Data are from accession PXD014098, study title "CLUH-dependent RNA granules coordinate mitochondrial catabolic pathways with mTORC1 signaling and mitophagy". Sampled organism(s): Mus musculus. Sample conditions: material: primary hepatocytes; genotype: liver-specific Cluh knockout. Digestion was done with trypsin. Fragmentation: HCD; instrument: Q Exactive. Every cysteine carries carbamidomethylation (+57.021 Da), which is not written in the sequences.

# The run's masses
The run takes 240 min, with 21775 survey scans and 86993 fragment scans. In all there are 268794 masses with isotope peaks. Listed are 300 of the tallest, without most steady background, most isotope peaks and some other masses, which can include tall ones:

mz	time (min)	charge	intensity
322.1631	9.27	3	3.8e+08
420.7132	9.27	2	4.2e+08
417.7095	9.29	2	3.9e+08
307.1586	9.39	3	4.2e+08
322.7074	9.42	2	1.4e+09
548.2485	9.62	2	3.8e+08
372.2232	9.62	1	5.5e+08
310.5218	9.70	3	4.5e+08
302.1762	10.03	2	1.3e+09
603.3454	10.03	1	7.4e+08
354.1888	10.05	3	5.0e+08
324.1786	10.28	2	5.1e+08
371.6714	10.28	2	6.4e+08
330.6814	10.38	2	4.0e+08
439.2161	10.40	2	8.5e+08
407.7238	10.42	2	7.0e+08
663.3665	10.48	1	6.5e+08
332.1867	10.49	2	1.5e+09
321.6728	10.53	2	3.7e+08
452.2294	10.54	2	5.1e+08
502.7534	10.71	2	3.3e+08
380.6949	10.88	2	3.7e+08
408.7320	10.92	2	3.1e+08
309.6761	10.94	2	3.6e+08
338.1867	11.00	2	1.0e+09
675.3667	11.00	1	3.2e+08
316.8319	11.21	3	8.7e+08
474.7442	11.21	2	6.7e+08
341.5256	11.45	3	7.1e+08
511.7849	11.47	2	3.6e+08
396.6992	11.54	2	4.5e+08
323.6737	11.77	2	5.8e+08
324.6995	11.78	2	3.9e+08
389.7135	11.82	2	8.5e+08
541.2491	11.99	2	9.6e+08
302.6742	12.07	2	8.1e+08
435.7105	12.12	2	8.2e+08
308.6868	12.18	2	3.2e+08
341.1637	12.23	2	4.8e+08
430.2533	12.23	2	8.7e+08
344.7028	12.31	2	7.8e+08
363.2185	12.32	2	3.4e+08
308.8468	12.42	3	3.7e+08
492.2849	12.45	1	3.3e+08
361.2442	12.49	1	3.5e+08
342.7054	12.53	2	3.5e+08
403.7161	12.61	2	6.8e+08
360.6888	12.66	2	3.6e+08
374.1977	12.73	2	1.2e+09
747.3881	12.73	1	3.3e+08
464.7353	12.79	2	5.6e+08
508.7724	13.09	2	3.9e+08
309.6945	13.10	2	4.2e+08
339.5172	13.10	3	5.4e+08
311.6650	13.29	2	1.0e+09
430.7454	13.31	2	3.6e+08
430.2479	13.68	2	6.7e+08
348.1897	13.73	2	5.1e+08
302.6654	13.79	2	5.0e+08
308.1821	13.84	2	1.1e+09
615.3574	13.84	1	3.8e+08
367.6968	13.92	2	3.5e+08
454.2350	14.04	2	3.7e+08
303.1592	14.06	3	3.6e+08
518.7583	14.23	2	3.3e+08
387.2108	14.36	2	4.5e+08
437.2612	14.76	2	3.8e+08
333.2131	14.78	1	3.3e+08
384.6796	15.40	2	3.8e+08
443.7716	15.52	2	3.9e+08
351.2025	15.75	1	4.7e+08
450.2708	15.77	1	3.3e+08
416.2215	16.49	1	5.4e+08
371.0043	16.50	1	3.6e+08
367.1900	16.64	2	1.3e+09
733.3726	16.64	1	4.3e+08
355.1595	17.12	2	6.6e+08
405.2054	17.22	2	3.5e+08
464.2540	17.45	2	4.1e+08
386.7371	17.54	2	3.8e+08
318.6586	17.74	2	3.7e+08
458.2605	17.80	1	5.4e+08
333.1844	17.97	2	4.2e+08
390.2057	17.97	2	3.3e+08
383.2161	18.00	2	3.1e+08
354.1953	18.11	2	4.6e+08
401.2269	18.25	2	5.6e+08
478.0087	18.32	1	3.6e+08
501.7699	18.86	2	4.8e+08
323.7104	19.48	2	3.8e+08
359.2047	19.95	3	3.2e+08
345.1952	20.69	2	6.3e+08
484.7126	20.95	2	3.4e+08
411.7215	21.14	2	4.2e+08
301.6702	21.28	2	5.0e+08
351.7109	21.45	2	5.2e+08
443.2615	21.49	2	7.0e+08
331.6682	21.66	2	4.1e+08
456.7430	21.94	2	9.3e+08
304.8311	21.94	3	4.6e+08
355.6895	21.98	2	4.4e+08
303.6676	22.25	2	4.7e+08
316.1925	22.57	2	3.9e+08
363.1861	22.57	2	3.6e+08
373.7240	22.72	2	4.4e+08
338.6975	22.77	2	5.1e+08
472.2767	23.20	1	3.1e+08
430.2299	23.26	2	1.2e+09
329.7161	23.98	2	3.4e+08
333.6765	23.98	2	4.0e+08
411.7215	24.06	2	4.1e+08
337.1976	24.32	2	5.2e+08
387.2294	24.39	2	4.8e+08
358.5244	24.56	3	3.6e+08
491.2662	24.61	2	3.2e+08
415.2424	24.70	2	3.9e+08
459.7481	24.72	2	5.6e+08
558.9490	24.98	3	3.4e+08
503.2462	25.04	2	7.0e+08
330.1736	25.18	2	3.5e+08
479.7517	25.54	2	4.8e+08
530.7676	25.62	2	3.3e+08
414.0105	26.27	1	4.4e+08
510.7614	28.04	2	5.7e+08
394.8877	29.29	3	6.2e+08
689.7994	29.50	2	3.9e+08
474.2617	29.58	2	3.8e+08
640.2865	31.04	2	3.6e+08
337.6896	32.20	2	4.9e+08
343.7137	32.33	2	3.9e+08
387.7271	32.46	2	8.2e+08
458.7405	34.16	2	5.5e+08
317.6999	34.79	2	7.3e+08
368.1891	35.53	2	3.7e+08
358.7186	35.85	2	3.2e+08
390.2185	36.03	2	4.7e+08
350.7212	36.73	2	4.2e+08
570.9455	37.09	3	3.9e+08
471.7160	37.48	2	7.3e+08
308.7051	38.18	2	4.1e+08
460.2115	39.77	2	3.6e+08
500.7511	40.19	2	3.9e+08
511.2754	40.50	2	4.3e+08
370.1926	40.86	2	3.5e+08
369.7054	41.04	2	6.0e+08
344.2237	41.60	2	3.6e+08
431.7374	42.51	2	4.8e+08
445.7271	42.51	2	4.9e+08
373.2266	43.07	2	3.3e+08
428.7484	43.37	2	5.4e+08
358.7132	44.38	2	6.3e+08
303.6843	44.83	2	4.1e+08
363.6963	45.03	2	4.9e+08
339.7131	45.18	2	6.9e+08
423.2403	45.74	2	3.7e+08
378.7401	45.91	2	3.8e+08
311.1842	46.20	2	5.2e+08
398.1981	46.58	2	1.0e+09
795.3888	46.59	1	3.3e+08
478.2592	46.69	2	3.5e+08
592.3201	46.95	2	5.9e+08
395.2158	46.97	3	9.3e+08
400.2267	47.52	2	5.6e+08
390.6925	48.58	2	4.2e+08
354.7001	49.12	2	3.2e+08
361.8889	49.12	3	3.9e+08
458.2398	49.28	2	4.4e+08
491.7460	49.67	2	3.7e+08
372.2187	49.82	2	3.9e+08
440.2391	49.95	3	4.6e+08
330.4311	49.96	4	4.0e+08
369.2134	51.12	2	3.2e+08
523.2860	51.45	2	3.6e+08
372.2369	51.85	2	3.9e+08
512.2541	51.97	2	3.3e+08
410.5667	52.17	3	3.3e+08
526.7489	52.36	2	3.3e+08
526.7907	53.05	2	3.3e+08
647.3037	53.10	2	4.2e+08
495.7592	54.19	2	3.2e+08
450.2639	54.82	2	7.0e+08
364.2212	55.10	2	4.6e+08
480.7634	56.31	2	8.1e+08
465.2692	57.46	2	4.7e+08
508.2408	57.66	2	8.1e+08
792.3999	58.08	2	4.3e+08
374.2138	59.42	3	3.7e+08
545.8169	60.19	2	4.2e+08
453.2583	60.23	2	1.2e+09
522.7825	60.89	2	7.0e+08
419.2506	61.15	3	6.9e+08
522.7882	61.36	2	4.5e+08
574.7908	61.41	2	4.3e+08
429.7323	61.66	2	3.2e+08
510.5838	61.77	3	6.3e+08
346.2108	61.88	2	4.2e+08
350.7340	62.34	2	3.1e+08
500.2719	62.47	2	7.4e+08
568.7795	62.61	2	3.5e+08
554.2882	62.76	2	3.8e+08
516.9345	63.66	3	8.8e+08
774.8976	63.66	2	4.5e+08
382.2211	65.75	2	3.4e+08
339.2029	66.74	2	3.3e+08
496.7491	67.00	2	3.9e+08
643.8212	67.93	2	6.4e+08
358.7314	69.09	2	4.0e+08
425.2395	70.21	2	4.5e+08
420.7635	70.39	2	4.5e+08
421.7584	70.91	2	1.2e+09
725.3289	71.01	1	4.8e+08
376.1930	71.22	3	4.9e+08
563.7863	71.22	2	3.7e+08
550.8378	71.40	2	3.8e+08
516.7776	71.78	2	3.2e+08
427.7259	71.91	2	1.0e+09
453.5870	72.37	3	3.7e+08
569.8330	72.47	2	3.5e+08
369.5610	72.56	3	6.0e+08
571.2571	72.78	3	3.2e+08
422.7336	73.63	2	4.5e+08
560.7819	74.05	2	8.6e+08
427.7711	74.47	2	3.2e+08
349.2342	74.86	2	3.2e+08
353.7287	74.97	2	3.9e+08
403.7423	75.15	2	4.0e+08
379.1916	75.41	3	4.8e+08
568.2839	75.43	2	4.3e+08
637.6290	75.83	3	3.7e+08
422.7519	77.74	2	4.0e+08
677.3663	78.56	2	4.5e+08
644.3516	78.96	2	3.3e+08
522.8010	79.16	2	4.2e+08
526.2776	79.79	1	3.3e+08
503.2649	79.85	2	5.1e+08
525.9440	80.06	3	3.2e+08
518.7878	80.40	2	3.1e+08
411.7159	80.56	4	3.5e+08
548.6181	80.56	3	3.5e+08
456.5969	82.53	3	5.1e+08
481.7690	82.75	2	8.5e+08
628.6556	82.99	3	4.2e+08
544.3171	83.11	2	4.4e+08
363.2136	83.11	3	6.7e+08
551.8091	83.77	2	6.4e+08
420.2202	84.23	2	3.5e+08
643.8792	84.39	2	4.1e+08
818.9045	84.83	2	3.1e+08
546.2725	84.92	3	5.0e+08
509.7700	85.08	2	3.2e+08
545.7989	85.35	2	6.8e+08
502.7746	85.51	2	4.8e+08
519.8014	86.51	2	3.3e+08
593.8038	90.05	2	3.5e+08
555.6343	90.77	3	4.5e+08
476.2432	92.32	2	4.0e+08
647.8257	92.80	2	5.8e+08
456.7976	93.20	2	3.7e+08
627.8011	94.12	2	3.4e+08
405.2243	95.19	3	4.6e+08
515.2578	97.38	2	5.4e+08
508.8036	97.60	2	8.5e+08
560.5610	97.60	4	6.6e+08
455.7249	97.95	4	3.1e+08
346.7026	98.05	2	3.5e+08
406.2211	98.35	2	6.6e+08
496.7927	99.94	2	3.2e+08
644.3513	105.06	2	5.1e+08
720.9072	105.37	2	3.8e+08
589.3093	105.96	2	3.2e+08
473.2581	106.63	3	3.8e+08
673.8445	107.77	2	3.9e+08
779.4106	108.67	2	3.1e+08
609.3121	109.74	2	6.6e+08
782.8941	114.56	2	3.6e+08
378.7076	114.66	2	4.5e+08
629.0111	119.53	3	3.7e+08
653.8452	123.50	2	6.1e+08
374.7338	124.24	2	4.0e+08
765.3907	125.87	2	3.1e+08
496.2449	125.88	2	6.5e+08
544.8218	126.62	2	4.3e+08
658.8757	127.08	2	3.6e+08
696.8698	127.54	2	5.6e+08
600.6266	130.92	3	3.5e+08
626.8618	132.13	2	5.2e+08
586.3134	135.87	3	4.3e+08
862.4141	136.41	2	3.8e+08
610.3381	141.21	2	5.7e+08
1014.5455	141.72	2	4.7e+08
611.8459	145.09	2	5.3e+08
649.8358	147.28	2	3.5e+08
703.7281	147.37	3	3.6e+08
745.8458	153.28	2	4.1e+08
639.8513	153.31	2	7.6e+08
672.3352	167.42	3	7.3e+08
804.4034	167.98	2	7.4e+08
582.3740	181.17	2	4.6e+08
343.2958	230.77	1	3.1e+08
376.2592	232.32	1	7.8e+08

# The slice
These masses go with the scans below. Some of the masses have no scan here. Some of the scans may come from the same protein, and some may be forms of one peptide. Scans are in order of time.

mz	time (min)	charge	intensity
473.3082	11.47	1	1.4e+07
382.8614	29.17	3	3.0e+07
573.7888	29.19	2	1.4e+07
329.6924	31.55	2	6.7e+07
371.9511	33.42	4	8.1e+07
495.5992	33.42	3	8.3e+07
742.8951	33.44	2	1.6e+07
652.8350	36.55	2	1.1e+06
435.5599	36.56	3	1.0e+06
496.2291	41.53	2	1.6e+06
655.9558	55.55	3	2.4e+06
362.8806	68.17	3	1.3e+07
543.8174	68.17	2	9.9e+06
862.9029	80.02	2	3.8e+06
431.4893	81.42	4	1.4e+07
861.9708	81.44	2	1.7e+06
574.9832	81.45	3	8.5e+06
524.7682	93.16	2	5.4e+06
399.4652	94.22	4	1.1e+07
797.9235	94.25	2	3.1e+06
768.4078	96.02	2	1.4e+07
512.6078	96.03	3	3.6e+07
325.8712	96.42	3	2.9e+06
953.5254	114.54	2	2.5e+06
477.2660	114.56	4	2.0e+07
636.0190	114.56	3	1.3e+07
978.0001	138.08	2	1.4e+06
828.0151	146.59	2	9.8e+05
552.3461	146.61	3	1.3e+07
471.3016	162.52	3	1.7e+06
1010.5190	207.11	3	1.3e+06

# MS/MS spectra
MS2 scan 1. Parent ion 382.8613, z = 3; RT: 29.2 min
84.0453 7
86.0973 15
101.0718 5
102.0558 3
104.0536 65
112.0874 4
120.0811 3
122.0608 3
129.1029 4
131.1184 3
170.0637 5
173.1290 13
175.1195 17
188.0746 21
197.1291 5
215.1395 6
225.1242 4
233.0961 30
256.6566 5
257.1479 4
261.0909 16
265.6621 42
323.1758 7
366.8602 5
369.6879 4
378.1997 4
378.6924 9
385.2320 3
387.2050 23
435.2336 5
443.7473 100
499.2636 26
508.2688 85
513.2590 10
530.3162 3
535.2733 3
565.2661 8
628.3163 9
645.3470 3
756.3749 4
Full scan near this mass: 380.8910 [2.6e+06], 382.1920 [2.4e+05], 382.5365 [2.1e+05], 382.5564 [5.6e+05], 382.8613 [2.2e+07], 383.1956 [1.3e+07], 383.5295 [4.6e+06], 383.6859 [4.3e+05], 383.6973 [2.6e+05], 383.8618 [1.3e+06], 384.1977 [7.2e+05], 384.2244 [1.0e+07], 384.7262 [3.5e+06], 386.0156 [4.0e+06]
Assignments: Imm-E-H2O at 84.0453; Imm-L/I at 86.0973; Imm-Q at 101.0718; Imm-E at 102.0558; Imm-M at 104.0536; Imm-R-NH3 at 112.0874; y1 at 175.1195; a2 at 233.0961; y4-NH3^2+ at 257.1479; b2 at 261.0909; y4^2+ at 265.6621; y5^2+ at 323.1758; y6-H2O^2+ at 378.1997; y6-NH3^2+ at 378.6924; y3-NH3 at 385.2320; y6^2+ at 387.2050; y7-NH3^2+ at 435.2336; y7^2+ at 443.7473; y8-H2O^2+ at 499.2636; y8^2+ at 508.2688; y4 at 530.3162; y5-NH3 at 628.3163; y5 at 645.3470; y6-NH3 at 756.3749
Top hit: MELQDQARR (99%)
Protein: Acyl-CoA dehydrogenase family member 11 (Acad11, Q80XL6)

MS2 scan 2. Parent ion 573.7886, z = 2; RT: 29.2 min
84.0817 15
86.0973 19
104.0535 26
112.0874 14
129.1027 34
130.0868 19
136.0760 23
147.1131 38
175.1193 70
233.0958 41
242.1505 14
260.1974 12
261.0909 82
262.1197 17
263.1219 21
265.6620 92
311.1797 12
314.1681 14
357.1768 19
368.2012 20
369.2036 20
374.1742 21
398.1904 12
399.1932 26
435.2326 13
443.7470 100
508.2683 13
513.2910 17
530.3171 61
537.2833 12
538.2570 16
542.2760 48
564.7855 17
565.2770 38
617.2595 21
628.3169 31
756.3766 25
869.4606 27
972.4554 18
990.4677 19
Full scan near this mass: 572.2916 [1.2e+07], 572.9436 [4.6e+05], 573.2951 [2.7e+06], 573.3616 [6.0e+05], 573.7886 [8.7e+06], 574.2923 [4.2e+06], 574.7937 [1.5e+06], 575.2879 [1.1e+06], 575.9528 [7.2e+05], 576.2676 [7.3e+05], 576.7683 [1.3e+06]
The same neutral mass as scan 1, in a different charge state and at about the same time. Shared peaks include scan 1's b2, y1, y4, y4^2+, y7^2+ and y8^2+.
Assignments: Imm-L/I at 86.0973; Imm-M at 104.0535; Imm-R-NH3 at 112.0874; y1 at 175.1193; a2 at 233.0958; int. LQ at 242.1505; b2 at 261.0909; y4^2+ at 265.6620; y5-H2O^2+ at 314.1681; int. LQD at 357.1768; b3 at 374.1742; y7-NH3^2+ at 435.2326; y7^2+ at 443.7470; y8^2+ at 508.2683; y4-NH3 at 513.2910; y4 at 530.3171; prec-H2O^2+ at 564.7855; prec-NH3^2+ at 565.2770; b5 at 617.2595; y5-NH3 at 628.3169; y6-NH3 at 756.3766; y7-NH3 at 869.4606; b8 at 972.4554
Top hit: MELQDQARR (99%)
Protein: Acyl-CoA dehydrogenase family member 11 (Acad11, Q80XL6)

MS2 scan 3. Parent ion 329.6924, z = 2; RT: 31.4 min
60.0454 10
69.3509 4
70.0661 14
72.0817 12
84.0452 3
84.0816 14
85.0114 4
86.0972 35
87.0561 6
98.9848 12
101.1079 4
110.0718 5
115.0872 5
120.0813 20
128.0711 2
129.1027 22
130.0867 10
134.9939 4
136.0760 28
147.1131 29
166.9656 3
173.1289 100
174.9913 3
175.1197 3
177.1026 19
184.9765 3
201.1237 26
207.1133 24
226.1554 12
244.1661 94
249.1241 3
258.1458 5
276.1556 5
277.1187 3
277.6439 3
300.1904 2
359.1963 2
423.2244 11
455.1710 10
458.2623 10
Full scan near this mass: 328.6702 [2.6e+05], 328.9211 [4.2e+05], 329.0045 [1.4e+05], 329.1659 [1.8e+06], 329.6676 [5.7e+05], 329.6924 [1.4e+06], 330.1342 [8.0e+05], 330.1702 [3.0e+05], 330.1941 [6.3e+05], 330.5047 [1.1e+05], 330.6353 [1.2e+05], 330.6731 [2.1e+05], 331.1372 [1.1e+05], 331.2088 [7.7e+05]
Assignments: Imm-P at 70.0661; Imm-V at 72.0817; a2 at 173.1289; b2 at 201.1237; y5 at 458.2623
Top hit: TVPAVAT (55%)
Protein: Phospholipid phosphatase-related protein type 2 (Plppr2, Q8VCY8), if the peptide is right

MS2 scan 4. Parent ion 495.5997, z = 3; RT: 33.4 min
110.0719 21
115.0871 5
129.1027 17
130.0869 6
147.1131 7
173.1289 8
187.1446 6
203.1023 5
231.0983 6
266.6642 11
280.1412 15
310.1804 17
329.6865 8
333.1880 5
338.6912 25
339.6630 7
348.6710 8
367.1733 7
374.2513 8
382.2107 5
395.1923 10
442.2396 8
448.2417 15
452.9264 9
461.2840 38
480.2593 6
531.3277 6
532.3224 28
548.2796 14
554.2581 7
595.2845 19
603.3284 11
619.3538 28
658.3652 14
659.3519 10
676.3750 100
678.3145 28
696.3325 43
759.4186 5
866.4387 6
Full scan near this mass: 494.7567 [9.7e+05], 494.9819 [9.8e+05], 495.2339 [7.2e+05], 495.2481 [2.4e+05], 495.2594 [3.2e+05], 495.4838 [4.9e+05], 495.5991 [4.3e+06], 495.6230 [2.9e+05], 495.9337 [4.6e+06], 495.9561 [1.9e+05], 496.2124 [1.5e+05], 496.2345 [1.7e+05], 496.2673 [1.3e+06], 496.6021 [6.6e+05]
Assignments: Imm-H at 110.0719; a2 at 115.0871; y1-H2O at 129.1027; y1-NH3 at 130.0869; y1 at 147.1131; y5^2+ at 266.6642; b3 at 280.1412; y6^2+ at 310.1804; y7-H2O^2+ at 329.6865; y7^2+ at 338.6912; b7-H2O^2+ at 339.6630; b7^2+ at 348.6710; b4 at 367.1733; y3 at 374.2513; y13^3+ at 448.2417; y4 at 461.2840; b5 at 480.2593; y5 at 532.3224; b6 at 595.2845; y12^2+ at 603.3284; y6 at 619.3538; y7-H2O at 658.3652; y7-NH3 at 659.3519; y7 at 676.3750; b7 at 696.3325; b9 at 866.4387
Top hit: AAHSIDTLGSASARK (99%)
Protein: Acyl-CoA dehydrogenase family member 11 (Acad11, Q80XL6)

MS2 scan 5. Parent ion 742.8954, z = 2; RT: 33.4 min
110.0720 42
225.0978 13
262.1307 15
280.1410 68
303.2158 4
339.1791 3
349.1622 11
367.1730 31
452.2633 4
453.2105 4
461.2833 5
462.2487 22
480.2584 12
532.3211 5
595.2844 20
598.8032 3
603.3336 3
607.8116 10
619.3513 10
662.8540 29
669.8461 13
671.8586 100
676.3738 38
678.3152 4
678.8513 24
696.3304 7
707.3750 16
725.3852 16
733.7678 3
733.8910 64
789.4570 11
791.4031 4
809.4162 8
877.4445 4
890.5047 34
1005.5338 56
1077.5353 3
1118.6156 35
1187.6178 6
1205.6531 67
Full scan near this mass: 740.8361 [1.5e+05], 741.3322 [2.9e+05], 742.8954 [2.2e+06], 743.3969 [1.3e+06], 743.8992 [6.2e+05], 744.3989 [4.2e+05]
The same neutral mass as scan 4, in a different charge state and at about the same time. The peaks in common include that scan's b5, b6, b7, y4, y5, y6, y7 and y12^2+.
Assignments: Imm-H at 110.0720; int. HS at 225.0978; b3-H2O at 262.1307; b3 at 280.1410; y2 at 303.2158; a4 at 339.1791; b4-H2O at 349.1622; b4 at 367.1730; a5 at 452.2633; int. HSID at 453.2105; y4 at 461.2833; b5-H2O at 462.2487; b5 at 480.2584; y5 at 532.3211; b6 at 595.2844; y12^2+ at 603.3336; y6 at 619.3513; y13-H2O^2+ at 662.8540; b14^2+ at 669.8461; y13^2+ at 671.8586; y7 at 676.3738; b7-H2O at 678.3152; b7 at 696.3304; y14^2+ at 707.3750; prec-H2O^2+ at 733.8910; y8 at 789.4570; b8-H2O at 791.4031; b8 at 809.4162; y9 at 890.5047; y10 at 1005.5338; y11 at 1118.6156; y12 at 1205.6531
Top hit: AAHSIDTLGSASARK (99%)
Protein: Acyl-CoA dehydrogenase family member 11 (Acad11, Q80XL6)

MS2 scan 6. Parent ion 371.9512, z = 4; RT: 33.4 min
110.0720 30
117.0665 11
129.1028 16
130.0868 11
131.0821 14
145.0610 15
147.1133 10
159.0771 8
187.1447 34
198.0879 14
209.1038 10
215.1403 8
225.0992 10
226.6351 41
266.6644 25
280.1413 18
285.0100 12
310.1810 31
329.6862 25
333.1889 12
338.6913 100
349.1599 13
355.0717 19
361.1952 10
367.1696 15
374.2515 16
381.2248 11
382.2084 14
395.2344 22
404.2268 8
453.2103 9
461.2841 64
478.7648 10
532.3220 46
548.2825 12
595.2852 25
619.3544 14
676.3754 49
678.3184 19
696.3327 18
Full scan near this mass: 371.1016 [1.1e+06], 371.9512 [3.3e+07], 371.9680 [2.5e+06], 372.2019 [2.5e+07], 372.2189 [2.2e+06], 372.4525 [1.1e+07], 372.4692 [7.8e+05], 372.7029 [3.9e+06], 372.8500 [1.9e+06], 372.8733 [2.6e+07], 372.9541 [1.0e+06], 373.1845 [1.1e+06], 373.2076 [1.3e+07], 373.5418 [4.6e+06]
The same neutral mass as scan 5, in a different charge state and at about the same time. Shared peaks include that scan's b3, b4, b6, b7, y4, y5, y6 and y7.
Assignments: Imm-H at 110.0720; int. GS-CO at 117.0665; y1-H2O at 129.1028; y1-NH3 at 130.0868; int. SA-CO at 131.0821; int. GS at 145.0610; y1 at 147.1133; int. SA at 159.0771; int. TL-CO at 187.1447; int. AH at 209.1038; int. TL at 215.1403; int. HS at 225.0992; y5^2+ at 266.6644; b3 at 280.1413; y6^2+ at 310.1810; y7-H2O^2+ at 329.6862; y7^2+ at 338.6913; b4-H2O at 349.1599; b4 at 367.1696; y3 at 374.2515; y8^2+ at 395.2344; int. HSID at 453.2103; y4 at 461.2841; y5 at 532.3220; b6 at 595.2852; y6 at 619.3544; y7 at 676.3754; b7-H2O at 678.3184; b7 at 696.3327
Top hit: AAHSIDTLGSASARK (99%)
Protein: Acyl-CoA dehydrogenase family member 11 (Acad11, Q80XL6)

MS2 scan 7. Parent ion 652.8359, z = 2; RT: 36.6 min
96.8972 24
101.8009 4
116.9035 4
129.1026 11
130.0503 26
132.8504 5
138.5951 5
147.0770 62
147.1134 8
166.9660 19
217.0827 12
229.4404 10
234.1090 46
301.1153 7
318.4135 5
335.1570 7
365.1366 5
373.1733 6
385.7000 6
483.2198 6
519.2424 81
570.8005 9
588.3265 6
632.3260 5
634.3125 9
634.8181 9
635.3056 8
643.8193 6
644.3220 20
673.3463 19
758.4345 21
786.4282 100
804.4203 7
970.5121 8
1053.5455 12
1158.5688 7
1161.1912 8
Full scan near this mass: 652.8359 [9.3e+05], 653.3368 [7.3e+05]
Assignments: y1-NH3 at 130.0503; y1 at 147.0770; y2-NH3 at 217.0827; y2 at 234.1090; y3 at 335.1570; int. PSTS at 373.1733; y5 at 519.2424; b10-H2O^2+ at 570.8005; y6 at 632.3260; prec-NH3^2+ at 644.3220; b5 at 673.3463; a6 at 758.4345; b6 at 786.4282; b8 at 970.5121; b9-H2O at 1053.5455; y10-H2O at 1158.5688
Top hit: KREQMLPSTSQ (99%)
Protein: Acylglycerol kinase, mitochondrial (Agk, Q9ESW4)

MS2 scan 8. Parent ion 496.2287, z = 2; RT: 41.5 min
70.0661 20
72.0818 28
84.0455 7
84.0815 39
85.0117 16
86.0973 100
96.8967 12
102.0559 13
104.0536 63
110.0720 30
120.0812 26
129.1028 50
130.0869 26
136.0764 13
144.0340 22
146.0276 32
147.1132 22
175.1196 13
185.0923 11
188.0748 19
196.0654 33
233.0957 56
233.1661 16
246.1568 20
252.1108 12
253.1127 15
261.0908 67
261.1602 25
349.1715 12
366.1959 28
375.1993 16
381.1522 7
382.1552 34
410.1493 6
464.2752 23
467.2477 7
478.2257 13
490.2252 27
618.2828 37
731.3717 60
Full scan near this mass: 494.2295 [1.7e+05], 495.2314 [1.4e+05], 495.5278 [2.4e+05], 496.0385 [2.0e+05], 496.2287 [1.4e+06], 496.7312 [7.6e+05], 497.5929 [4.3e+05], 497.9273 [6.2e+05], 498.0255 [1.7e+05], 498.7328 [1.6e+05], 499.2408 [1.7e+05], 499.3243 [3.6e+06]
Relative to scan 1, this peptide measures about 155.12 Da lighter. The peaks in common include scan 1's b2 and y1. Shifted by that mass: scan 1's y4 to 375.1993 (y3 here), y5 to 490.2252 (y4 here).
Assignments: Imm-E-H2O at 84.0455; Imm-L/I at 86.0973; Imm-E at 102.0559; Imm-M at 104.0536; y1 at 175.1196; a2 at 233.0957; y2 at 246.1568; b2 at 261.0908; y3 at 375.1993; y4 at 490.2252; y5 at 618.2828; y6 at 731.3717
Top hit: MELQDQ[Deamidated]AR (99%)
Protein: Acyl-CoA dehydrogenase family member 11 (Acad11, Q80XL6)

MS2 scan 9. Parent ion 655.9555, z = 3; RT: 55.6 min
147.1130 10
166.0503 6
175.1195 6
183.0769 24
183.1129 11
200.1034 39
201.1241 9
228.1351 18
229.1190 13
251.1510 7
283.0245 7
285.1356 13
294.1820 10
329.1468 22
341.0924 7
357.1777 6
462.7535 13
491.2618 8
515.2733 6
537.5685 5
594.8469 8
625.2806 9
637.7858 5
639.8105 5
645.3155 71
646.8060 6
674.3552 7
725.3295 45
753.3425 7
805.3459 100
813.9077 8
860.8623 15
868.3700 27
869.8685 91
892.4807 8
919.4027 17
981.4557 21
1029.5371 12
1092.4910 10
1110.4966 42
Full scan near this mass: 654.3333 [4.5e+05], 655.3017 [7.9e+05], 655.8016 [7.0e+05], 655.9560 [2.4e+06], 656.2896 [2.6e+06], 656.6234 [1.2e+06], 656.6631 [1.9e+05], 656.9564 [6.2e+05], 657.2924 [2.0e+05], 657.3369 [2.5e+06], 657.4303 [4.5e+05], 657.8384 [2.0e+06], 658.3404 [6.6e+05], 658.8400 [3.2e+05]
Assignments: y1 at 175.1195; int. VE-CO at 201.1241; b3 at 228.1351; int. VE at 229.1190; b4 at 357.1777; y11^2+ at 645.3155; y12^2+ at 725.3295; y13^2+ at 805.3459; y14-H2O^2+ at 860.8623; y14^2+ at 869.8685; y15^2+ at 919.4027
Top hit: GAVECCPNCRGTGMQIR (90%)
Protein: DnaJ homolog subfamily A member 1 (Dnaja1, P63037)

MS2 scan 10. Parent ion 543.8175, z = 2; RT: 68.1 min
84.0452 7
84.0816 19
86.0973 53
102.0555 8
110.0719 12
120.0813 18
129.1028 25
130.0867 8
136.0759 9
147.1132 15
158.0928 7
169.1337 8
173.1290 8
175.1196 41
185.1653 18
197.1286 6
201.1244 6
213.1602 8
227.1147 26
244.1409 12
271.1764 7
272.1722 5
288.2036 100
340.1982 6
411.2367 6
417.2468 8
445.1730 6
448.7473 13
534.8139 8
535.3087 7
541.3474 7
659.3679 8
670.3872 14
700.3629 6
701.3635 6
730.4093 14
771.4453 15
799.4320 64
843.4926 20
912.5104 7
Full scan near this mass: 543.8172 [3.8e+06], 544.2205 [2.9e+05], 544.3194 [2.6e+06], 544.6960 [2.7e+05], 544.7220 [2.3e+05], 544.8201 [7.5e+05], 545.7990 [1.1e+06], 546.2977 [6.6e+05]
Assignments: Imm-E-H2O at 84.0452; Imm-L/I at 86.0973; Imm-E at 102.0555; y1-NH3 at 158.0928; y1 at 175.1196; b2-NH3 at 227.1147; b2 at 244.1409; b5^2+ at 271.1764; y2 at 288.2036; b3-NH3 at 340.1982; b4-NH3 at 411.2367; y3 at 417.2468; prec-H2O^2+ at 534.8139; prec-NH3^2+ at 535.3087; b5 at 541.3474; y5 at 659.3679; b6 at 670.3872; y6 at 730.4093; b7 at 799.4320; y7 at 843.4926; b8 at 912.5104
Top hit: SRIAIEEIR (99%)
Protein: Acyl-CoA dehydrogenase family member 11 (Acad11, Q80XL6)

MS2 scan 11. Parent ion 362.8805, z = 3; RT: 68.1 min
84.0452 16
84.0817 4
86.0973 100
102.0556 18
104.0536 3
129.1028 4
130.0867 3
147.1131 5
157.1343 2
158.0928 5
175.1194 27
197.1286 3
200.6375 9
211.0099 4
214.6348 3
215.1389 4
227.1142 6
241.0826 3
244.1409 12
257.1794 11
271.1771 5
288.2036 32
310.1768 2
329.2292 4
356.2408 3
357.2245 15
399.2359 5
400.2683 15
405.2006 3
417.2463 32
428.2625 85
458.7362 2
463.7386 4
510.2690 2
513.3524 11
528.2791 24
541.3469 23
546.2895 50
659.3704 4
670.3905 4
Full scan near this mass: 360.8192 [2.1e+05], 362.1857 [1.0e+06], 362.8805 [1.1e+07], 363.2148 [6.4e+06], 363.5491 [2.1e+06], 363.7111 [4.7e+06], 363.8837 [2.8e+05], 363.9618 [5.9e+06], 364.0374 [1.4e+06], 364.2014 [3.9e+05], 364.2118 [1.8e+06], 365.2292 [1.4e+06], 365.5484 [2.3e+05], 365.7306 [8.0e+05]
The same neutral mass as scan 10, at another charge and at about the same time. Recurring here: scan 10's b2, b5, b5^2+, b6, y1, y2, y3 and y5.
Assignments: Imm-E-H2O at 84.0452; Imm-L/I at 86.0973; Imm-E at 102.0556; y1-NH3 at 158.0928; y1 at 175.1194; b4^2+ at 214.6348; b2-NH3 at 227.1142; b2 at 244.1409; b5^2+ at 271.1771; y2 at 288.2036; a3 at 329.2292; b3 at 357.2245; y3-H2O at 399.2359; a4 at 400.2683; y3 at 417.2463; b4 at 428.2625; a5 at 513.3524; y4-H2O at 528.2791; b5 at 541.3469; y4 at 546.2895; y5 at 659.3704; b6 at 670.3905
Top hit: SRIAIEEIR (99%)
Protein: Acyl-CoA dehydrogenase family member 11 (Acad11, Q80XL6)

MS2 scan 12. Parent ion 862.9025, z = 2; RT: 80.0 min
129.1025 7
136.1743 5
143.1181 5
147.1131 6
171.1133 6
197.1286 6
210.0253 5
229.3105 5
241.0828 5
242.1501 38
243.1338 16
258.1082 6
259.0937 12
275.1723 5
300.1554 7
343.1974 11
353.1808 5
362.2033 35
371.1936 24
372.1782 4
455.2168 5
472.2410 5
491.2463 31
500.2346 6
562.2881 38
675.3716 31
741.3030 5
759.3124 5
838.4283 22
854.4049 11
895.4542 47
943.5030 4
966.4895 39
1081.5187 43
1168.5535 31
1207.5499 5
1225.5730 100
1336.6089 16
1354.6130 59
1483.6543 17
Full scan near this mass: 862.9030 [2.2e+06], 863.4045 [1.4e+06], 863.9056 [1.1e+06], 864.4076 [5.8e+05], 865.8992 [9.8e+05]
Assignments: y1-H2O at 129.1025; y1 at 147.1131; b2 at 243.1338; b3 at 300.1554; a4 at 343.1974; b4-H2O at 353.1808; b4 at 371.1936; b5 at 472.2410
Top hit: ELGATECINPQDYSK (35%)
Protein: Alcohol dehydrogenase 1 (Adh1, P00329), if the peptide is right

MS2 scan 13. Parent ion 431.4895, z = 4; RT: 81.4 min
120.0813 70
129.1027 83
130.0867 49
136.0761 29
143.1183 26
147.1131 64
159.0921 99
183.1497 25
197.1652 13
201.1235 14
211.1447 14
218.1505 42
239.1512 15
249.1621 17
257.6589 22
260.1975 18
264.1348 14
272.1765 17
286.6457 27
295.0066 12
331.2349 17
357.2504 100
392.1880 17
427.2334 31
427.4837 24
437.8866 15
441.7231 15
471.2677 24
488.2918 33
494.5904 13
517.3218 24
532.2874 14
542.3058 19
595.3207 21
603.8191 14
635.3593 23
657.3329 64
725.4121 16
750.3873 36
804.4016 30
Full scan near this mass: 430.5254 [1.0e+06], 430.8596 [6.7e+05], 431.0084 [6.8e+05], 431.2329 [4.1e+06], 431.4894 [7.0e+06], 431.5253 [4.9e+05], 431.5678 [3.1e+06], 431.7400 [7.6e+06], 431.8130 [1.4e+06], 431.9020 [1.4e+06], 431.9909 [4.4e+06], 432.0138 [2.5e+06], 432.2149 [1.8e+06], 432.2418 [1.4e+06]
Assignments: y1-H2O at 129.1027; y1-NH3 at 130.0867; Imm-Y at 136.0761; y1 at 147.1131; Imm-W at 159.0921; y2-NH3 at 201.1235; y2 at 218.1505; y3 at 331.2349; b6-NH3^2+ at 392.1880; prec-NH3^4+ at 427.2334; prec-NH3^4+ isotope at 427.4837; b7-NH3^2+ at 441.7231; y12^3+ at 494.5904; y13^3+ at 532.2874; b10^2+ at 603.8191; y6 at 725.4121
Top hit: KLYEHEVVAHWIAK (99%)
Protein: Acyl-CoA dehydrogenase family member 11 (Acad11, Q80XL6)

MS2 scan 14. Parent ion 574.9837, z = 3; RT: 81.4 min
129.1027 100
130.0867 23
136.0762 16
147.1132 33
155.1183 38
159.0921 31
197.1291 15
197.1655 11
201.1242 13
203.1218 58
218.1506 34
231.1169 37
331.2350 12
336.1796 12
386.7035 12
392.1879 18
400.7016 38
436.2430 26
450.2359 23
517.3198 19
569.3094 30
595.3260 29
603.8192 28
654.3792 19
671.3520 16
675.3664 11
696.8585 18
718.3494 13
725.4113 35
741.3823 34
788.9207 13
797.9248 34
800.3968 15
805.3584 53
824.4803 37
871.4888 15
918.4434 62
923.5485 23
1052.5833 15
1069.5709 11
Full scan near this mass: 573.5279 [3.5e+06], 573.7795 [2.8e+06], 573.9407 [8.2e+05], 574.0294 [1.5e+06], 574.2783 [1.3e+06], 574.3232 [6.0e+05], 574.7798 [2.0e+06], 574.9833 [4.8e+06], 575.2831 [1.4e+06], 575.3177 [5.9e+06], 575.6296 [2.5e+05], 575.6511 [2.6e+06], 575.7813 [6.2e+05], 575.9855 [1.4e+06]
The same neutral mass as scan 13, at another charge and at about the same time. Recurring here: scan 13's b10^2+, y1, y2, y3 and y6.
Assignments: y1-H2O at 129.1027; y1-NH3 at 130.0867; Imm-Y at 136.0762; y1 at 147.1132; Imm-W at 159.0921; y2-NH3 at 201.1242; y2 at 218.1506; y3 at 331.2350; b5^2+ at 336.1796; b6-NH3^2+ at 392.1879; b6^2+ at 400.7016; b7^2+ at 450.2359; y4 at 517.3198; prec-NH3^3+ at 569.3094; y10^2+ at 595.3260; b10^2+ at 603.8192; y5 at 654.3792; b5 at 671.3520; b11^2+ at 696.8585; y6 at 725.4113; y12^2+ at 741.3823; b13^2+ at 788.9207; y13^2+ at 797.9248; b6 at 800.3968; y7 at 824.4803; y8 at 923.5485; y9 at 1052.5833; b9 at 1069.5709
Top hit: KLYEHEVVAHWIAK (99%)
Protein: Acyl-CoA dehydrogenase family member 11 (Acad11, Q80XL6)

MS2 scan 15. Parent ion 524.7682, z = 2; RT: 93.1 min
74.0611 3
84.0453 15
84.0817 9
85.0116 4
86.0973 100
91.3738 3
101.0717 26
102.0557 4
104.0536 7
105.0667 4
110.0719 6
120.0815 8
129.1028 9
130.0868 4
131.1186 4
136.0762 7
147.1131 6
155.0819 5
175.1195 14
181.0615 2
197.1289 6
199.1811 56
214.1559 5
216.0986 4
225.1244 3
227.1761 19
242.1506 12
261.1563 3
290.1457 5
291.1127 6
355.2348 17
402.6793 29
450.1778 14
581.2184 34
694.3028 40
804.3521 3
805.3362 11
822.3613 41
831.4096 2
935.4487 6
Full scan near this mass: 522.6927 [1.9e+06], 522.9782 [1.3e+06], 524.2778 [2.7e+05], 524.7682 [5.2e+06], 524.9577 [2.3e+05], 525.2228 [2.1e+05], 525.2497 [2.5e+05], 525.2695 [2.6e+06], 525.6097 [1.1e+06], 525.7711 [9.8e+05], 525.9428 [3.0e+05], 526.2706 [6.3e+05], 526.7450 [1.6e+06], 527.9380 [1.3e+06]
Assignments: Imm-Q-NH3 at 84.0453; Imm-L/I at 86.0973; Imm-Q at 101.0717; Imm-M at 104.0536; y1 at 175.1195; a2 at 199.1811; int. LQ-CO at 214.1559; b2 at 227.1761; int. LQ at 242.1506; y2 at 290.1457; y4^2+ at 291.1127; b3 at 355.2348; y6-H2O^2+ at 402.6793; y3 at 450.1778; y4 at 581.2184; y5 at 694.3028; y6-H2O at 804.3521; y6-NH3 at 805.3362; y6 at 822.3613; y7 at 935.4487
Top hit: ILQIMCDR (99%)
Protein: Acyl-CoA dehydrogenase family member 11 (Acad11, Q80XL6)

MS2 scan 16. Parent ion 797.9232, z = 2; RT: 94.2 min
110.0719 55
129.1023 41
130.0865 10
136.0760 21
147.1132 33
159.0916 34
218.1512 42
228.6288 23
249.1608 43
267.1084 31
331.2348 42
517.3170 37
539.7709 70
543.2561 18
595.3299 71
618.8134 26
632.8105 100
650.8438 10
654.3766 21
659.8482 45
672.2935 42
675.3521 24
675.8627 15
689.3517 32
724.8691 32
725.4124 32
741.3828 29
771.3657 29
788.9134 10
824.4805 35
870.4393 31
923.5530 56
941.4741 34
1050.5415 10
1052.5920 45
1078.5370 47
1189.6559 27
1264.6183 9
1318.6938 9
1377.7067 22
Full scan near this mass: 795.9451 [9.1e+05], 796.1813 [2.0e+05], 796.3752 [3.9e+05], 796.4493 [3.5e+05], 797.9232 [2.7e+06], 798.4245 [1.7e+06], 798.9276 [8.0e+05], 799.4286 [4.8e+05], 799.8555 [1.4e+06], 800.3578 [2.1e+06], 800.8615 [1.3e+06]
Relative to scan 13, this peptide measures about 128.10 Da lighter. The peaks in common include that scan's y1, y2, y3 and y6. Moved by the same mass, divided by the ion's charge: scan 13's b10^2+ to 539.7709 (b9^2+ here).
Assignments: Imm-H at 110.0719; y1-H2O at 129.1023; y1-NH3 at 130.0865; Imm-Y at 136.0760; y1 at 147.1132; Imm-W at 159.0916; y2 at 218.1512; a2 at 249.1608; int. EH at 267.1084; y3 at 331.2348; y4 at 517.3170; b9^2+ at 539.7709; b4 at 543.2561; y10^2+ at 595.3299; b10^2+ at 632.8105; y11-H2O^2+ at 650.8438; y5 at 654.3766; y11^2+ at 659.8482; b5 at 672.2935; b11^2+ at 689.3517; b12^2+ at 724.8691; y6 at 725.4124; y12^2+ at 741.3828; b6 at 771.3657; prec-H2O^2+ at 788.9134; y7 at 824.4805; b7 at 870.4393; y8 at 923.5530; b8 at 941.4741; a9 at 1050.5415; y9 at 1052.5920; b9 at 1078.5370; y10 at 1189.6559; b10 at 1264.6183; y11 at 1318.6938; b11 at 1377.7067
Top hit: LYEHEVVAHWIAK (99%)
Protein: Acyl-CoA dehydrogenase family member 11 (Acad11, Q80XL6)

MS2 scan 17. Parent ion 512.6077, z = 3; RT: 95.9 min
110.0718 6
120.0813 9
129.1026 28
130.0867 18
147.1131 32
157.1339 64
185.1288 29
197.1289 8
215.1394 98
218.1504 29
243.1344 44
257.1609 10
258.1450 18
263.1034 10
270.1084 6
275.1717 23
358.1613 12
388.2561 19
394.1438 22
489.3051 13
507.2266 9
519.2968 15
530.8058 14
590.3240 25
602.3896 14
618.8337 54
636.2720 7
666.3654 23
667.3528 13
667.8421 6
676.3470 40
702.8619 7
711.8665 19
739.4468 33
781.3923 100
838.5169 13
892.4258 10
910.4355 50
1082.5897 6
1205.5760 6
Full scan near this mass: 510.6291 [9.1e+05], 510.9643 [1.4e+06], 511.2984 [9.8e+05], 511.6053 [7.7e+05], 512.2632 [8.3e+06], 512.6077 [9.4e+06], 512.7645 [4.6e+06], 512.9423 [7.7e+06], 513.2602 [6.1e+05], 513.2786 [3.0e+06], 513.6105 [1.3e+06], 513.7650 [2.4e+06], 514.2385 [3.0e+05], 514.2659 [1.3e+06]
Assignments: Imm-H at 110.0718; y1-H2O at 129.1026; y1-NH3 at 130.0867; y1 at 147.1131; a2 at 157.1339; b2 at 185.1288; y2 at 218.1504; int. DGP at 270.1084; y5 at 489.3051; y11^2+ at 590.3240; y6 at 602.3896; y12^2+ at 618.8337; y13^2+ at 676.3470; y14-H2O^2+ at 702.8619; y14^2+ at 711.8665; y7 at 739.4468; y8 at 838.5169; y10 at 1082.5897; b12 at 1205.5760
Top hit: LADGPDEVHLSAIAK (99%)
Protein: Acyl-CoA dehydrogenase family member 11 (Acad11, Q80XL6)
Looks chimeric with: LEDFMIQK (2+, m/z 512.26): b2 at 243.1344; y2 at 275.1717; b3 at 358.1613; y3 at 388.2561; y4 at 519.2968; b5 at 636.2720; y5 at 666.3654; y6 at 781.3923; y7 at 910.4355

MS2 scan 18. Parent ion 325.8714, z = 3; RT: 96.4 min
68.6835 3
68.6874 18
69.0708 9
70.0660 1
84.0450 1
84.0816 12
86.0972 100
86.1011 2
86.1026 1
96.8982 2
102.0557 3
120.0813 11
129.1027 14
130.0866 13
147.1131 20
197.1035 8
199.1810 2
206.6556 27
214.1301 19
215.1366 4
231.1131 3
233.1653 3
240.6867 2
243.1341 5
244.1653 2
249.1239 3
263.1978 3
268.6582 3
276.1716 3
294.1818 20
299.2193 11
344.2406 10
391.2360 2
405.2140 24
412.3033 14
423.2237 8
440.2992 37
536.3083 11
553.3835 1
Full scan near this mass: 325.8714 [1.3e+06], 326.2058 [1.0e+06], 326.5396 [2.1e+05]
Assignments: Imm-E-H2O at 84.0450; Imm-K-NH3 at 84.0816; Imm-L/I at 86.0972; Imm-E at 102.0557; Imm-F at 120.0813; y1-H2O at 129.1027; y1-NH3 at 130.0866; y1 at 147.1131; b2-NH3 at 197.1035; b2 at 214.1301; int. IE at 243.1341; y4^2+ at 268.6582; y2-H2O at 276.1716; y2 at 294.1818; a3 at 299.2193; y3-H2O at 405.2140; a4 at 412.3033; y3 at 423.2237; b4 at 440.2992; y4 at 536.3083; b5 at 553.3835
Top hit: GRLIIEFK (99%)
Protein: DnaJ homolog subfamily A member 1 (Dnaja1, P63037)

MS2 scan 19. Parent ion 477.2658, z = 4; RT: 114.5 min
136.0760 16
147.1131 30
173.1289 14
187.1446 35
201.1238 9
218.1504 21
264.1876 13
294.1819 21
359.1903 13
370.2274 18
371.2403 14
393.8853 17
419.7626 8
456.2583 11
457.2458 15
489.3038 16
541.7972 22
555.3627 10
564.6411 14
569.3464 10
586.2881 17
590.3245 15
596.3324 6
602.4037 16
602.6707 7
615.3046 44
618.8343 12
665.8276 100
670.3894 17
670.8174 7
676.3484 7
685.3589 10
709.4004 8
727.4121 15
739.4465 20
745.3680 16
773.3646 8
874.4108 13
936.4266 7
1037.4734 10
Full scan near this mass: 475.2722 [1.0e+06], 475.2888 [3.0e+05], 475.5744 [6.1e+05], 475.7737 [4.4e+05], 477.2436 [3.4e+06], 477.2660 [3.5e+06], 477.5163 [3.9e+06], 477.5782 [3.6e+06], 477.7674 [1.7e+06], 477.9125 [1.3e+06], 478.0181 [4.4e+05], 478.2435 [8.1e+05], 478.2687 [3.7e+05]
Compared with scan 17, this peptide measures about 370.23 Da heavier. Recurring here: that scan's y1, y2, y5, y7, y11^2+, y12^2+ and y13^2+. Moved by the same mass: scan 17's b2 to 555.3627 (b5 here).
Assignments: y1 at 147.1131; a2 at 187.1446; y2-NH3 at 201.1238; y2 at 218.1504; y7^2+ at 370.2274; b3 at 371.2403; y11^3+ at 393.8853; y8^2+ at 419.7626; int. RLAD at 456.2583; y5 at 489.3038; y10^2+ at 541.7972; b5 at 555.3627; y16^3+ at 564.6411; y11^2+ at 590.3245; y12^2+ at 618.8343; b6 at 670.3894; y13^2+ at 676.3484; b7-H2O at 709.4004; b7 at 727.4121; y7 at 739.4465
Top hit: TLRLADGPDEVHLSAIAK (99%)
Protein: Acyl-CoA dehydrogenase family member 11 (Acad11, Q80XL6)
Looks chimeric with: VTCRDLVEYFK (3+, m/z 477.24): y2 at 294.1819; y3 at 457.2458; y4 at 586.2881; y5 at 685.3589; b6 at 745.3680

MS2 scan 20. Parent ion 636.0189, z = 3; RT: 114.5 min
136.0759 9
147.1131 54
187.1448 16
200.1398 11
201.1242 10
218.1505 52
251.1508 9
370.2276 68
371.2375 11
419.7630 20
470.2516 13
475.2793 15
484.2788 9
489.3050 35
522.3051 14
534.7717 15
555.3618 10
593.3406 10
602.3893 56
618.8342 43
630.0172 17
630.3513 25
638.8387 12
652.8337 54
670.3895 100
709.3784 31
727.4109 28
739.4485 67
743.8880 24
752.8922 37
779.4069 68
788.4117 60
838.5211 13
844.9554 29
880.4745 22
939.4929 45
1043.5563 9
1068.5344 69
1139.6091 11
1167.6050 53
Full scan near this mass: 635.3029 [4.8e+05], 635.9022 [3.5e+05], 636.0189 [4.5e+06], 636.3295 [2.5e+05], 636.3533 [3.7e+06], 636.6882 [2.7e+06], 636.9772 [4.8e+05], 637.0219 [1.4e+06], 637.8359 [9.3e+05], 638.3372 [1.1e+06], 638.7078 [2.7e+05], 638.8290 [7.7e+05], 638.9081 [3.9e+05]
The same neutral mass as scan 19, in a different charge state and at about the same time. Shared peaks include scan 19's b7, y1, y2, y5, y7, y7^2+, y8^2+ and y12^2+.
Assignments: y1 at 147.1131; a2 at 187.1448; y2-H2O at 200.1398; y2-NH3 at 201.1242; y2 at 218.1505; int. HL at 251.1508; y7^2+ at 370.2276; b3 at 371.2375; y8^2+ at 419.7630; b9^2+ at 470.2516; y9-H2O^2+ at 475.2793; y9^2+ at 484.2788; y5 at 489.3050; b10^2+ at 534.7717; b5 at 555.3618; y6 at 602.3893; y12^2+ at 618.8342; prec-H2O^3+ at 630.0172; prec-H2O^3+ isotope at 630.3513; b12^2+ at 652.8337; b6 at 670.3895; b13^2+ at 709.3784; b7 at 727.4109; y7 at 739.4485; b14-H2O^2+ at 743.8880; b14^2+ at 752.8922; b15-H2O^2+ at 779.4069; b15^2+ at 788.4117; y8 at 838.5211; b16^2+ at 844.9554; b17^2+ at 880.4745; b9 at 939.4929; b10 at 1068.5344; a11 at 1139.6091; b11 at 1167.6050
Top hit: TLRLADGPDEVHLSAIAK (99%)
Protein: Acyl-CoA dehydrogenase family member 11 (Acad11, Q80XL6)

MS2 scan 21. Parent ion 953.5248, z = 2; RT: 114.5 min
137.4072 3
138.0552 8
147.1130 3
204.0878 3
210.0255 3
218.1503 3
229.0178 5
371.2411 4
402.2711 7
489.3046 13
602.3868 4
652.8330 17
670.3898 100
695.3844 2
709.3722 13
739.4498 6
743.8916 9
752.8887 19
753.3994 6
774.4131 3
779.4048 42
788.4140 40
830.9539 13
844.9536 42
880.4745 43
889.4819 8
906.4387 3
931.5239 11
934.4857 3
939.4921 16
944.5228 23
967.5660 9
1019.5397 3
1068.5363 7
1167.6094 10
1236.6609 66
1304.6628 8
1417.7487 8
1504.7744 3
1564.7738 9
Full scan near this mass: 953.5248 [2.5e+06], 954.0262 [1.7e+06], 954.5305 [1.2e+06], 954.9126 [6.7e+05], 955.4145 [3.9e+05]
The same neutral mass as scan 20, at another charge and at about the same time. Recurring here: scan 20's b15^2+, b16^2+, b17^2+, y1, y2, y5, y6 and y7.
Assignments: y1 at 147.1130; y2 at 218.1503; b3 at 371.2411; y4 at 402.2711; y5 at 489.3046; y6 at 602.3868; b12^2+ at 652.8330; b6 at 670.3898; b13^2+ at 709.3722; y7 at 739.4498; b14-H2O^2+ at 743.8916; b14^2+ at 752.8887; b15-H2O^2+ at 779.4048; b15^2+ at 788.4140; b16^2+ at 844.9536; b17^2+ at 880.4745; b9 at 939.4921; prec-H2O^2+ at 944.5228; y9 at 967.5660; b10 at 1068.5363; b11 at 1167.6094; y12 at 1236.6609; b12 at 1304.6628; b13 at 1417.7487; b14 at 1504.7744
Top hit: TLRLADGPDEVHLSAIAK (99%)
Protein: Acyl-CoA dehydrogenase family member 11 (Acad11, Q80XL6)

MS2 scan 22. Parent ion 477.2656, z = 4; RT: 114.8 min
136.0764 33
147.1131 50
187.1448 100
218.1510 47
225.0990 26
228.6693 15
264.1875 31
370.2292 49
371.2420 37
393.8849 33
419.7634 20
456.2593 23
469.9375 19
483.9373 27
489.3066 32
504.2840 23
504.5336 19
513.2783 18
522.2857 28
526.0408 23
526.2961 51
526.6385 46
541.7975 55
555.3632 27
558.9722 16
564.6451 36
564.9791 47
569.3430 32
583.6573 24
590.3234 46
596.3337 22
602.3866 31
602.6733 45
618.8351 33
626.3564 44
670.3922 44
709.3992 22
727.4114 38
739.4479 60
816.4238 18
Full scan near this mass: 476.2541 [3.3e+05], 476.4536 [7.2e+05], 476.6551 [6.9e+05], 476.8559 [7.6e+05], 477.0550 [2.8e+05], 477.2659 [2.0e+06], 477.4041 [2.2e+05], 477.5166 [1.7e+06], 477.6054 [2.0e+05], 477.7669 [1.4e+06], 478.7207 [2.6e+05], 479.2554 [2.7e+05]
Same precursor as scan 19 and at about the same time. Recurring here: that scan's y7, y7^2+, y8^2+, y10^2+, y11^2+, y11^3+, y12^2+ and y16^3+.
Assignments: y1 at 147.1131; a2 at 187.1448; y2 at 218.1510; y7^2+ at 370.2292; b3 at 371.2420; y11^3+ at 393.8849; y8^2+ at 419.7634; int. RLAD at 456.2593; y5 at 489.3066; y10^2+ at 541.7975; b5 at 555.3632; y16^3+ at 564.6451; y16^3+ isotope at 564.9791; y11^2+ at 590.3234; y6 at 602.3866; y12^2+ at 618.8351; b6 at 670.3922; b7-H2O at 709.3992; b7 at 727.4114; y7 at 739.4479
Top hit: TLRLADGPDEVHLSAIAK (99%)
Protein: Acyl-CoA dehydrogenase family member 11 (Acad11, Q80XL6)

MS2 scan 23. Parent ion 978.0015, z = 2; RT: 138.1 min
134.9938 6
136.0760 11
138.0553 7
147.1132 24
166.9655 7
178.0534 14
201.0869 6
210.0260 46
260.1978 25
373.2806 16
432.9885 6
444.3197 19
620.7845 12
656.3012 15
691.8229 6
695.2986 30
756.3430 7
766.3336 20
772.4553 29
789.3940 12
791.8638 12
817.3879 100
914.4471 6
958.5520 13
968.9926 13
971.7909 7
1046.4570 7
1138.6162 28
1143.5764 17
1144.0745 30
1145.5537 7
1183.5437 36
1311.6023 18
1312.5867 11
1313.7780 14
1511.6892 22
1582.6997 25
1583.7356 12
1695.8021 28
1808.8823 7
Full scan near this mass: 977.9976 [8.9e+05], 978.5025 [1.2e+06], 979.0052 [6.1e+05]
Assignments: y1 at 147.1132; int. AE at 201.0869; y2 at 260.1978; y3 at 373.2806; y4 at 444.3197; b12^2+ at 620.7845; b13^2+ at 656.3012; b14^2+ at 691.8229; b15^2+ at 756.3430; y8 at 772.4553; a7 at 789.3940; b16^2+ at 791.8638; b7 at 817.3879; b8 at 914.4471; prec-H2O^2+ at 968.9926; y12 at 1138.6162; b11 at 1183.5437; b13 at 1311.6023; b15 at 1511.6892; b16 at 1582.6997; b17 at 1695.8021; b18 at 1808.8823
Top hit: [Acetyl]-METVRSAPPGDGAAEALLK (99%)
Protein: Fatty acid desaturase 6 (Fads6, Q80UG1)

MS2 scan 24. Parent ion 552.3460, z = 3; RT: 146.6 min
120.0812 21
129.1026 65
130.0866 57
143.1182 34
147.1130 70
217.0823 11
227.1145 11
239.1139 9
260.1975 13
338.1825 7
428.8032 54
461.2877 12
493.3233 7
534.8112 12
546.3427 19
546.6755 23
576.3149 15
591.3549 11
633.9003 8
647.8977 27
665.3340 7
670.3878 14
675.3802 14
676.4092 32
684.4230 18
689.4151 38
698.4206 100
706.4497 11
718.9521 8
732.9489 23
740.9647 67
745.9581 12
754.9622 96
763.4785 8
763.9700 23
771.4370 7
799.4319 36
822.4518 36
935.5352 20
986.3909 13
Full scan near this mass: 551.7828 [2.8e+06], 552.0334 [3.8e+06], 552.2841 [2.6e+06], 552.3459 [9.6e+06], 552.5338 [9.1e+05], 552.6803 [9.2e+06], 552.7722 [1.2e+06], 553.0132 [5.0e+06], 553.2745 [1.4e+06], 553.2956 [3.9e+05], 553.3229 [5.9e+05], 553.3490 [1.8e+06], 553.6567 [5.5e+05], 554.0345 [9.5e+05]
Assignments: y1-H2O at 129.1026; y1-NH3 at 130.0866; y1 at 147.1130; b2-NH3 at 227.1145; y2 at 260.1975; y7^2+ at 428.8032; y8^2+ at 493.3233; b9^2+ at 534.8112; prec-H2O^3+ at 546.3427; prec-NH3^3+ at 546.6755; b10^2+ at 591.3549; b11^2+ at 647.8977; b6 at 670.3878; b12-H2O^2+ at 689.4151; b12^2+ at 698.4206; y12^2+ at 706.4497; b13-H2O^2+ at 745.9581; b13^2+ at 754.9622; a7 at 771.4370; b7 at 799.4319
Top hit: SRIAIEEIRLLTLK (99%)
Protein: Acyl-CoA dehydrogenase family member 11 (Acad11, Q80XL6)

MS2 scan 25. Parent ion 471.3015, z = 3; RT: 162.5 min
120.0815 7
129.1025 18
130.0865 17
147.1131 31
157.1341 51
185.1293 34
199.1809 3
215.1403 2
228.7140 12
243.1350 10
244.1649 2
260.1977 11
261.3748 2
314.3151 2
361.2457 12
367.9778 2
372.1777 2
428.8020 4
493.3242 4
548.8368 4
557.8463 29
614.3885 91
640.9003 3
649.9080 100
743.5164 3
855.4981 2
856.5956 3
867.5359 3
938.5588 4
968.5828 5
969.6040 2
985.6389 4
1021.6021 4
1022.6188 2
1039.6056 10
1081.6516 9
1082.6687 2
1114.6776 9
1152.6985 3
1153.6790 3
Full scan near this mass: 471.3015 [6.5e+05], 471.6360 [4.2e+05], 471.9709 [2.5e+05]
Relative to scan 24, this peptide measures about 243.13 Da lighter. The peaks in common include scan 24's y1, y2, y7^2+ and y8^2+.
Assignments: y1-H2O at 129.1025; y1-NH3 at 130.0865; y1 at 147.1131; a2 at 157.1341; b2 at 185.1293; int. LT at 215.1403; int. IE at 243.1350; y2 at 260.1977; y3 at 361.2457; int. IEE at 372.1777; y7^2+ at 428.8020; y8^2+ at 493.3242; y9-H2O^2+ at 548.8368; y9^2+ at 557.8463; y10^2+ at 614.3885; y11-H2O^2+ at 640.9003; y11^2+ at 649.9080; y6 at 743.5164; y7 at 856.5956; y8 at 985.6389; y9 at 1114.6776; b10 at 1152.6985
Top hit: IAIEEIRLLTLK (99%)
Protein: Acyl-CoA dehydrogenase family member 11 (Acad11, Q80XL6)

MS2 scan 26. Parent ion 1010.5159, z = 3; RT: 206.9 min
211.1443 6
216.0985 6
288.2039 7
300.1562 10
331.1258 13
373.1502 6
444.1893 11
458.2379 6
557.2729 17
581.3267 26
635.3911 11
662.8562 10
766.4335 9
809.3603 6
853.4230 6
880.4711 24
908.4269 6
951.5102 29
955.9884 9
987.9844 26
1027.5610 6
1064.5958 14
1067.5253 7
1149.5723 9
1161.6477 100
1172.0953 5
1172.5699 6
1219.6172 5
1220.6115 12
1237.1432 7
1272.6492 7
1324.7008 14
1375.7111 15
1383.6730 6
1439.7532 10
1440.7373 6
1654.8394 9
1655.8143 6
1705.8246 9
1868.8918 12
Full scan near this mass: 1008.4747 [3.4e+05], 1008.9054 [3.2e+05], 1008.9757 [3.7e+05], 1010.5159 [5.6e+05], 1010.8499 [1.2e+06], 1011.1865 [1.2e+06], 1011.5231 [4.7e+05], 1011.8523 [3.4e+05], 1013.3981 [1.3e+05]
Assignments: int. PL at 211.1443; int. SQ at 216.0985; y2 at 288.2039; b3 at 300.1562; int. SQD at 331.1258; int. ADW at 373.1502; int. ADWA at 444.1893; b5 at 557.2729; y10^2+ at 581.3267; y5 at 635.3911; y11^2+ at 662.8562; y6 at 766.4335; b17^2+ at 853.4230; y7 at 880.4711; y8 at 951.5102; y9 at 1064.5958; y10 at 1161.6477; y22-NH3^2+ at 1172.0953; b12 at 1219.6172; y23^2+ at 1237.1432; y24^2+ at 1272.6492; y11 at 1324.7008; b14 at 1375.7111; y12 at 1439.7532; y14 at 1654.8394; b17 at 1705.8246; b18 at 1868.8918
Top hit: IADWAIQVHGGAGVSQDYPLANMYAIIR (99%)
Protein: Acyl-CoA dehydrogenase family member 11 (Acad11, Q80XL6)

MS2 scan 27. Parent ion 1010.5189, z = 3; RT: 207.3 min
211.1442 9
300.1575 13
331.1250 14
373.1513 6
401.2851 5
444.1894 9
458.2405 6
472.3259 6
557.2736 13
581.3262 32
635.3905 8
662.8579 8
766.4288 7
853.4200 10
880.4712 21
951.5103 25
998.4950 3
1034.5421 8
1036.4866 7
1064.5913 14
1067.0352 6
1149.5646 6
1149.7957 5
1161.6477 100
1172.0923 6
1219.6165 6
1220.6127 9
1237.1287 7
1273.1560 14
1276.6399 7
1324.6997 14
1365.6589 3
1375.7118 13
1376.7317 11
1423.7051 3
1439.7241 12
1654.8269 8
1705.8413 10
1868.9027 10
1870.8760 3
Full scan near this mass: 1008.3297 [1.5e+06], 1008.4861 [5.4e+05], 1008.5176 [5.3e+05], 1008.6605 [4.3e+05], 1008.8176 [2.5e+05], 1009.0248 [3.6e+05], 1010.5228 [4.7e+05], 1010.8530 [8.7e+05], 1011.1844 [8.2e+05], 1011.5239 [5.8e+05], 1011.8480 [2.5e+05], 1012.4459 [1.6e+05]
Same precursor as scan 26 and at about the same time. The peaks in common include that scan's y9, y10, y10^2+, y11, y11^2+, y12, y14 and y23^2+.
Assignments: int. PL at 211.1442; b3 at 300.1575; int. SQD at 331.1250; int. ADW at 373.1513; y3 at 401.2851; int. ADWA at 444.1894; y4 at 472.3259; b5 at 557.2736; y10^2+ at 581.3262; y5 at 635.3905; y11^2+ at 662.8579; y6 at 766.4288; b17^2+ at 853.4200; y7 at 880.4712; y8 at 951.5103; y19^2+ at 998.4950; b9 at 1034.5421; y9 at 1064.5913; y20^2+ at 1067.0352; y10 at 1161.6477; y22-NH3^2+ at 1172.0923; b12 at 1219.6165; b12 isotope at 1220.6127; y23^2+ at 1237.1287; b13 at 1276.6399; y11 at 1324.6997; b14 at 1375.7118; y12 at 1439.7241; y14 at 1654.8269; b17 at 1705.8413; b18 at 1868.9027
Top hit: IADWAIQVHGGAGVSQDYPLANMYAIIR (99%)
Protein: Acyl-CoA dehydrogenase family member 11 (Acad11, Q80XL6)

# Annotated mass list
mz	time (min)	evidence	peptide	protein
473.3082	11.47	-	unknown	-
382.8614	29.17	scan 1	MELQDQARR	Acad11
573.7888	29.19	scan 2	MELQDQARR	Acad11
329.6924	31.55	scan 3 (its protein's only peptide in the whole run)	TVPAVAT (uncertain)	Plppr2, if the peptide is right (rests on one peptide)
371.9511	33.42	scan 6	AAHSIDTLGSASARK	Acad11
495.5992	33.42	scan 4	AAHSIDTLGSASARK	Acad11
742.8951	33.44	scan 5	AAHSIDTLGSASARK	Acad11
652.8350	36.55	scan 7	KREQMLPSTSQ	Agk
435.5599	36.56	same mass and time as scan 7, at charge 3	KREQMLPSTSQ	Agk
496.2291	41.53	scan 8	MELQDQ[Deamidated]AR	Acad11
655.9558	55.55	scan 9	GAVECCPNCRGTGMQIR	Dnaja1
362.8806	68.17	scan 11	SRIAIEEIR	Acad11
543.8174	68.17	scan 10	SRIAIEEIR	Acad11
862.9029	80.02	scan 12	ELGATECINPQDYSK (only a guess)	Adh1, if the peptide is right
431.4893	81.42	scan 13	KLYEHEVVAHWIAK	Acad11
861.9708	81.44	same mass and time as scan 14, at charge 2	KLYEHEVVAHWIAK	Acad11
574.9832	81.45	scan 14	KLYEHEVVAHWIAK	Acad11
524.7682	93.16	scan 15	ILQIMCDR	Acad11
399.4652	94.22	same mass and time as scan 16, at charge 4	LYEHEVVAHWIAK	Acad11
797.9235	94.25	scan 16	LYEHEVVAHWIAK	Acad11
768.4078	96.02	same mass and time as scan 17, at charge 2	LADGPDEVHLSAIAK	Acad11
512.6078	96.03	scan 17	LADGPDEVHLSAIAK	Acad11
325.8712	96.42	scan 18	GRLIIEFK	Dnaja1
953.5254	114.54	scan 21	TLRLADGPDEVHLSAIAK	Acad11
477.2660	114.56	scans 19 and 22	TLRLADGPDEVHLSAIAK	Acad11
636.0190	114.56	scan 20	TLRLADGPDEVHLSAIAK	Acad11
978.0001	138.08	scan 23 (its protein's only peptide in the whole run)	[Acetyl]-METVRSAPPGDGAAEALLK	Fads6 (rests on one peptide)
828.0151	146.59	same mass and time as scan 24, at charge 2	SRIAIEEIRLLTLK	Acad11
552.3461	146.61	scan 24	SRIAIEEIRLLTLK	Acad11
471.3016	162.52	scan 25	IAIEEIRLLTLK	Acad11
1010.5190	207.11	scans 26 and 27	IADWAIQVHGGAGVSQDYPLANMYAIIR	Acad11

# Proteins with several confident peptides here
- Scans 1, 2, 4, 5, 6, 8, 10, 11, 13, 14, 15, 16, 17, 19, 20, 21, 22, 24, 25, 26 and 27: 12 peptides of Acyl-CoA dehydrogenase family member 11 (Acad11, Q80XL6). These scans cover residues 645-652, 662-704 and 720-774 of its 779 residues.
- Scans 9 and 18: 2 peptides of DnaJ homolog subfamily A member 1 (Dnaja1, P63037). These scans cover residues 145-161 and 318-325 of its 397 residues.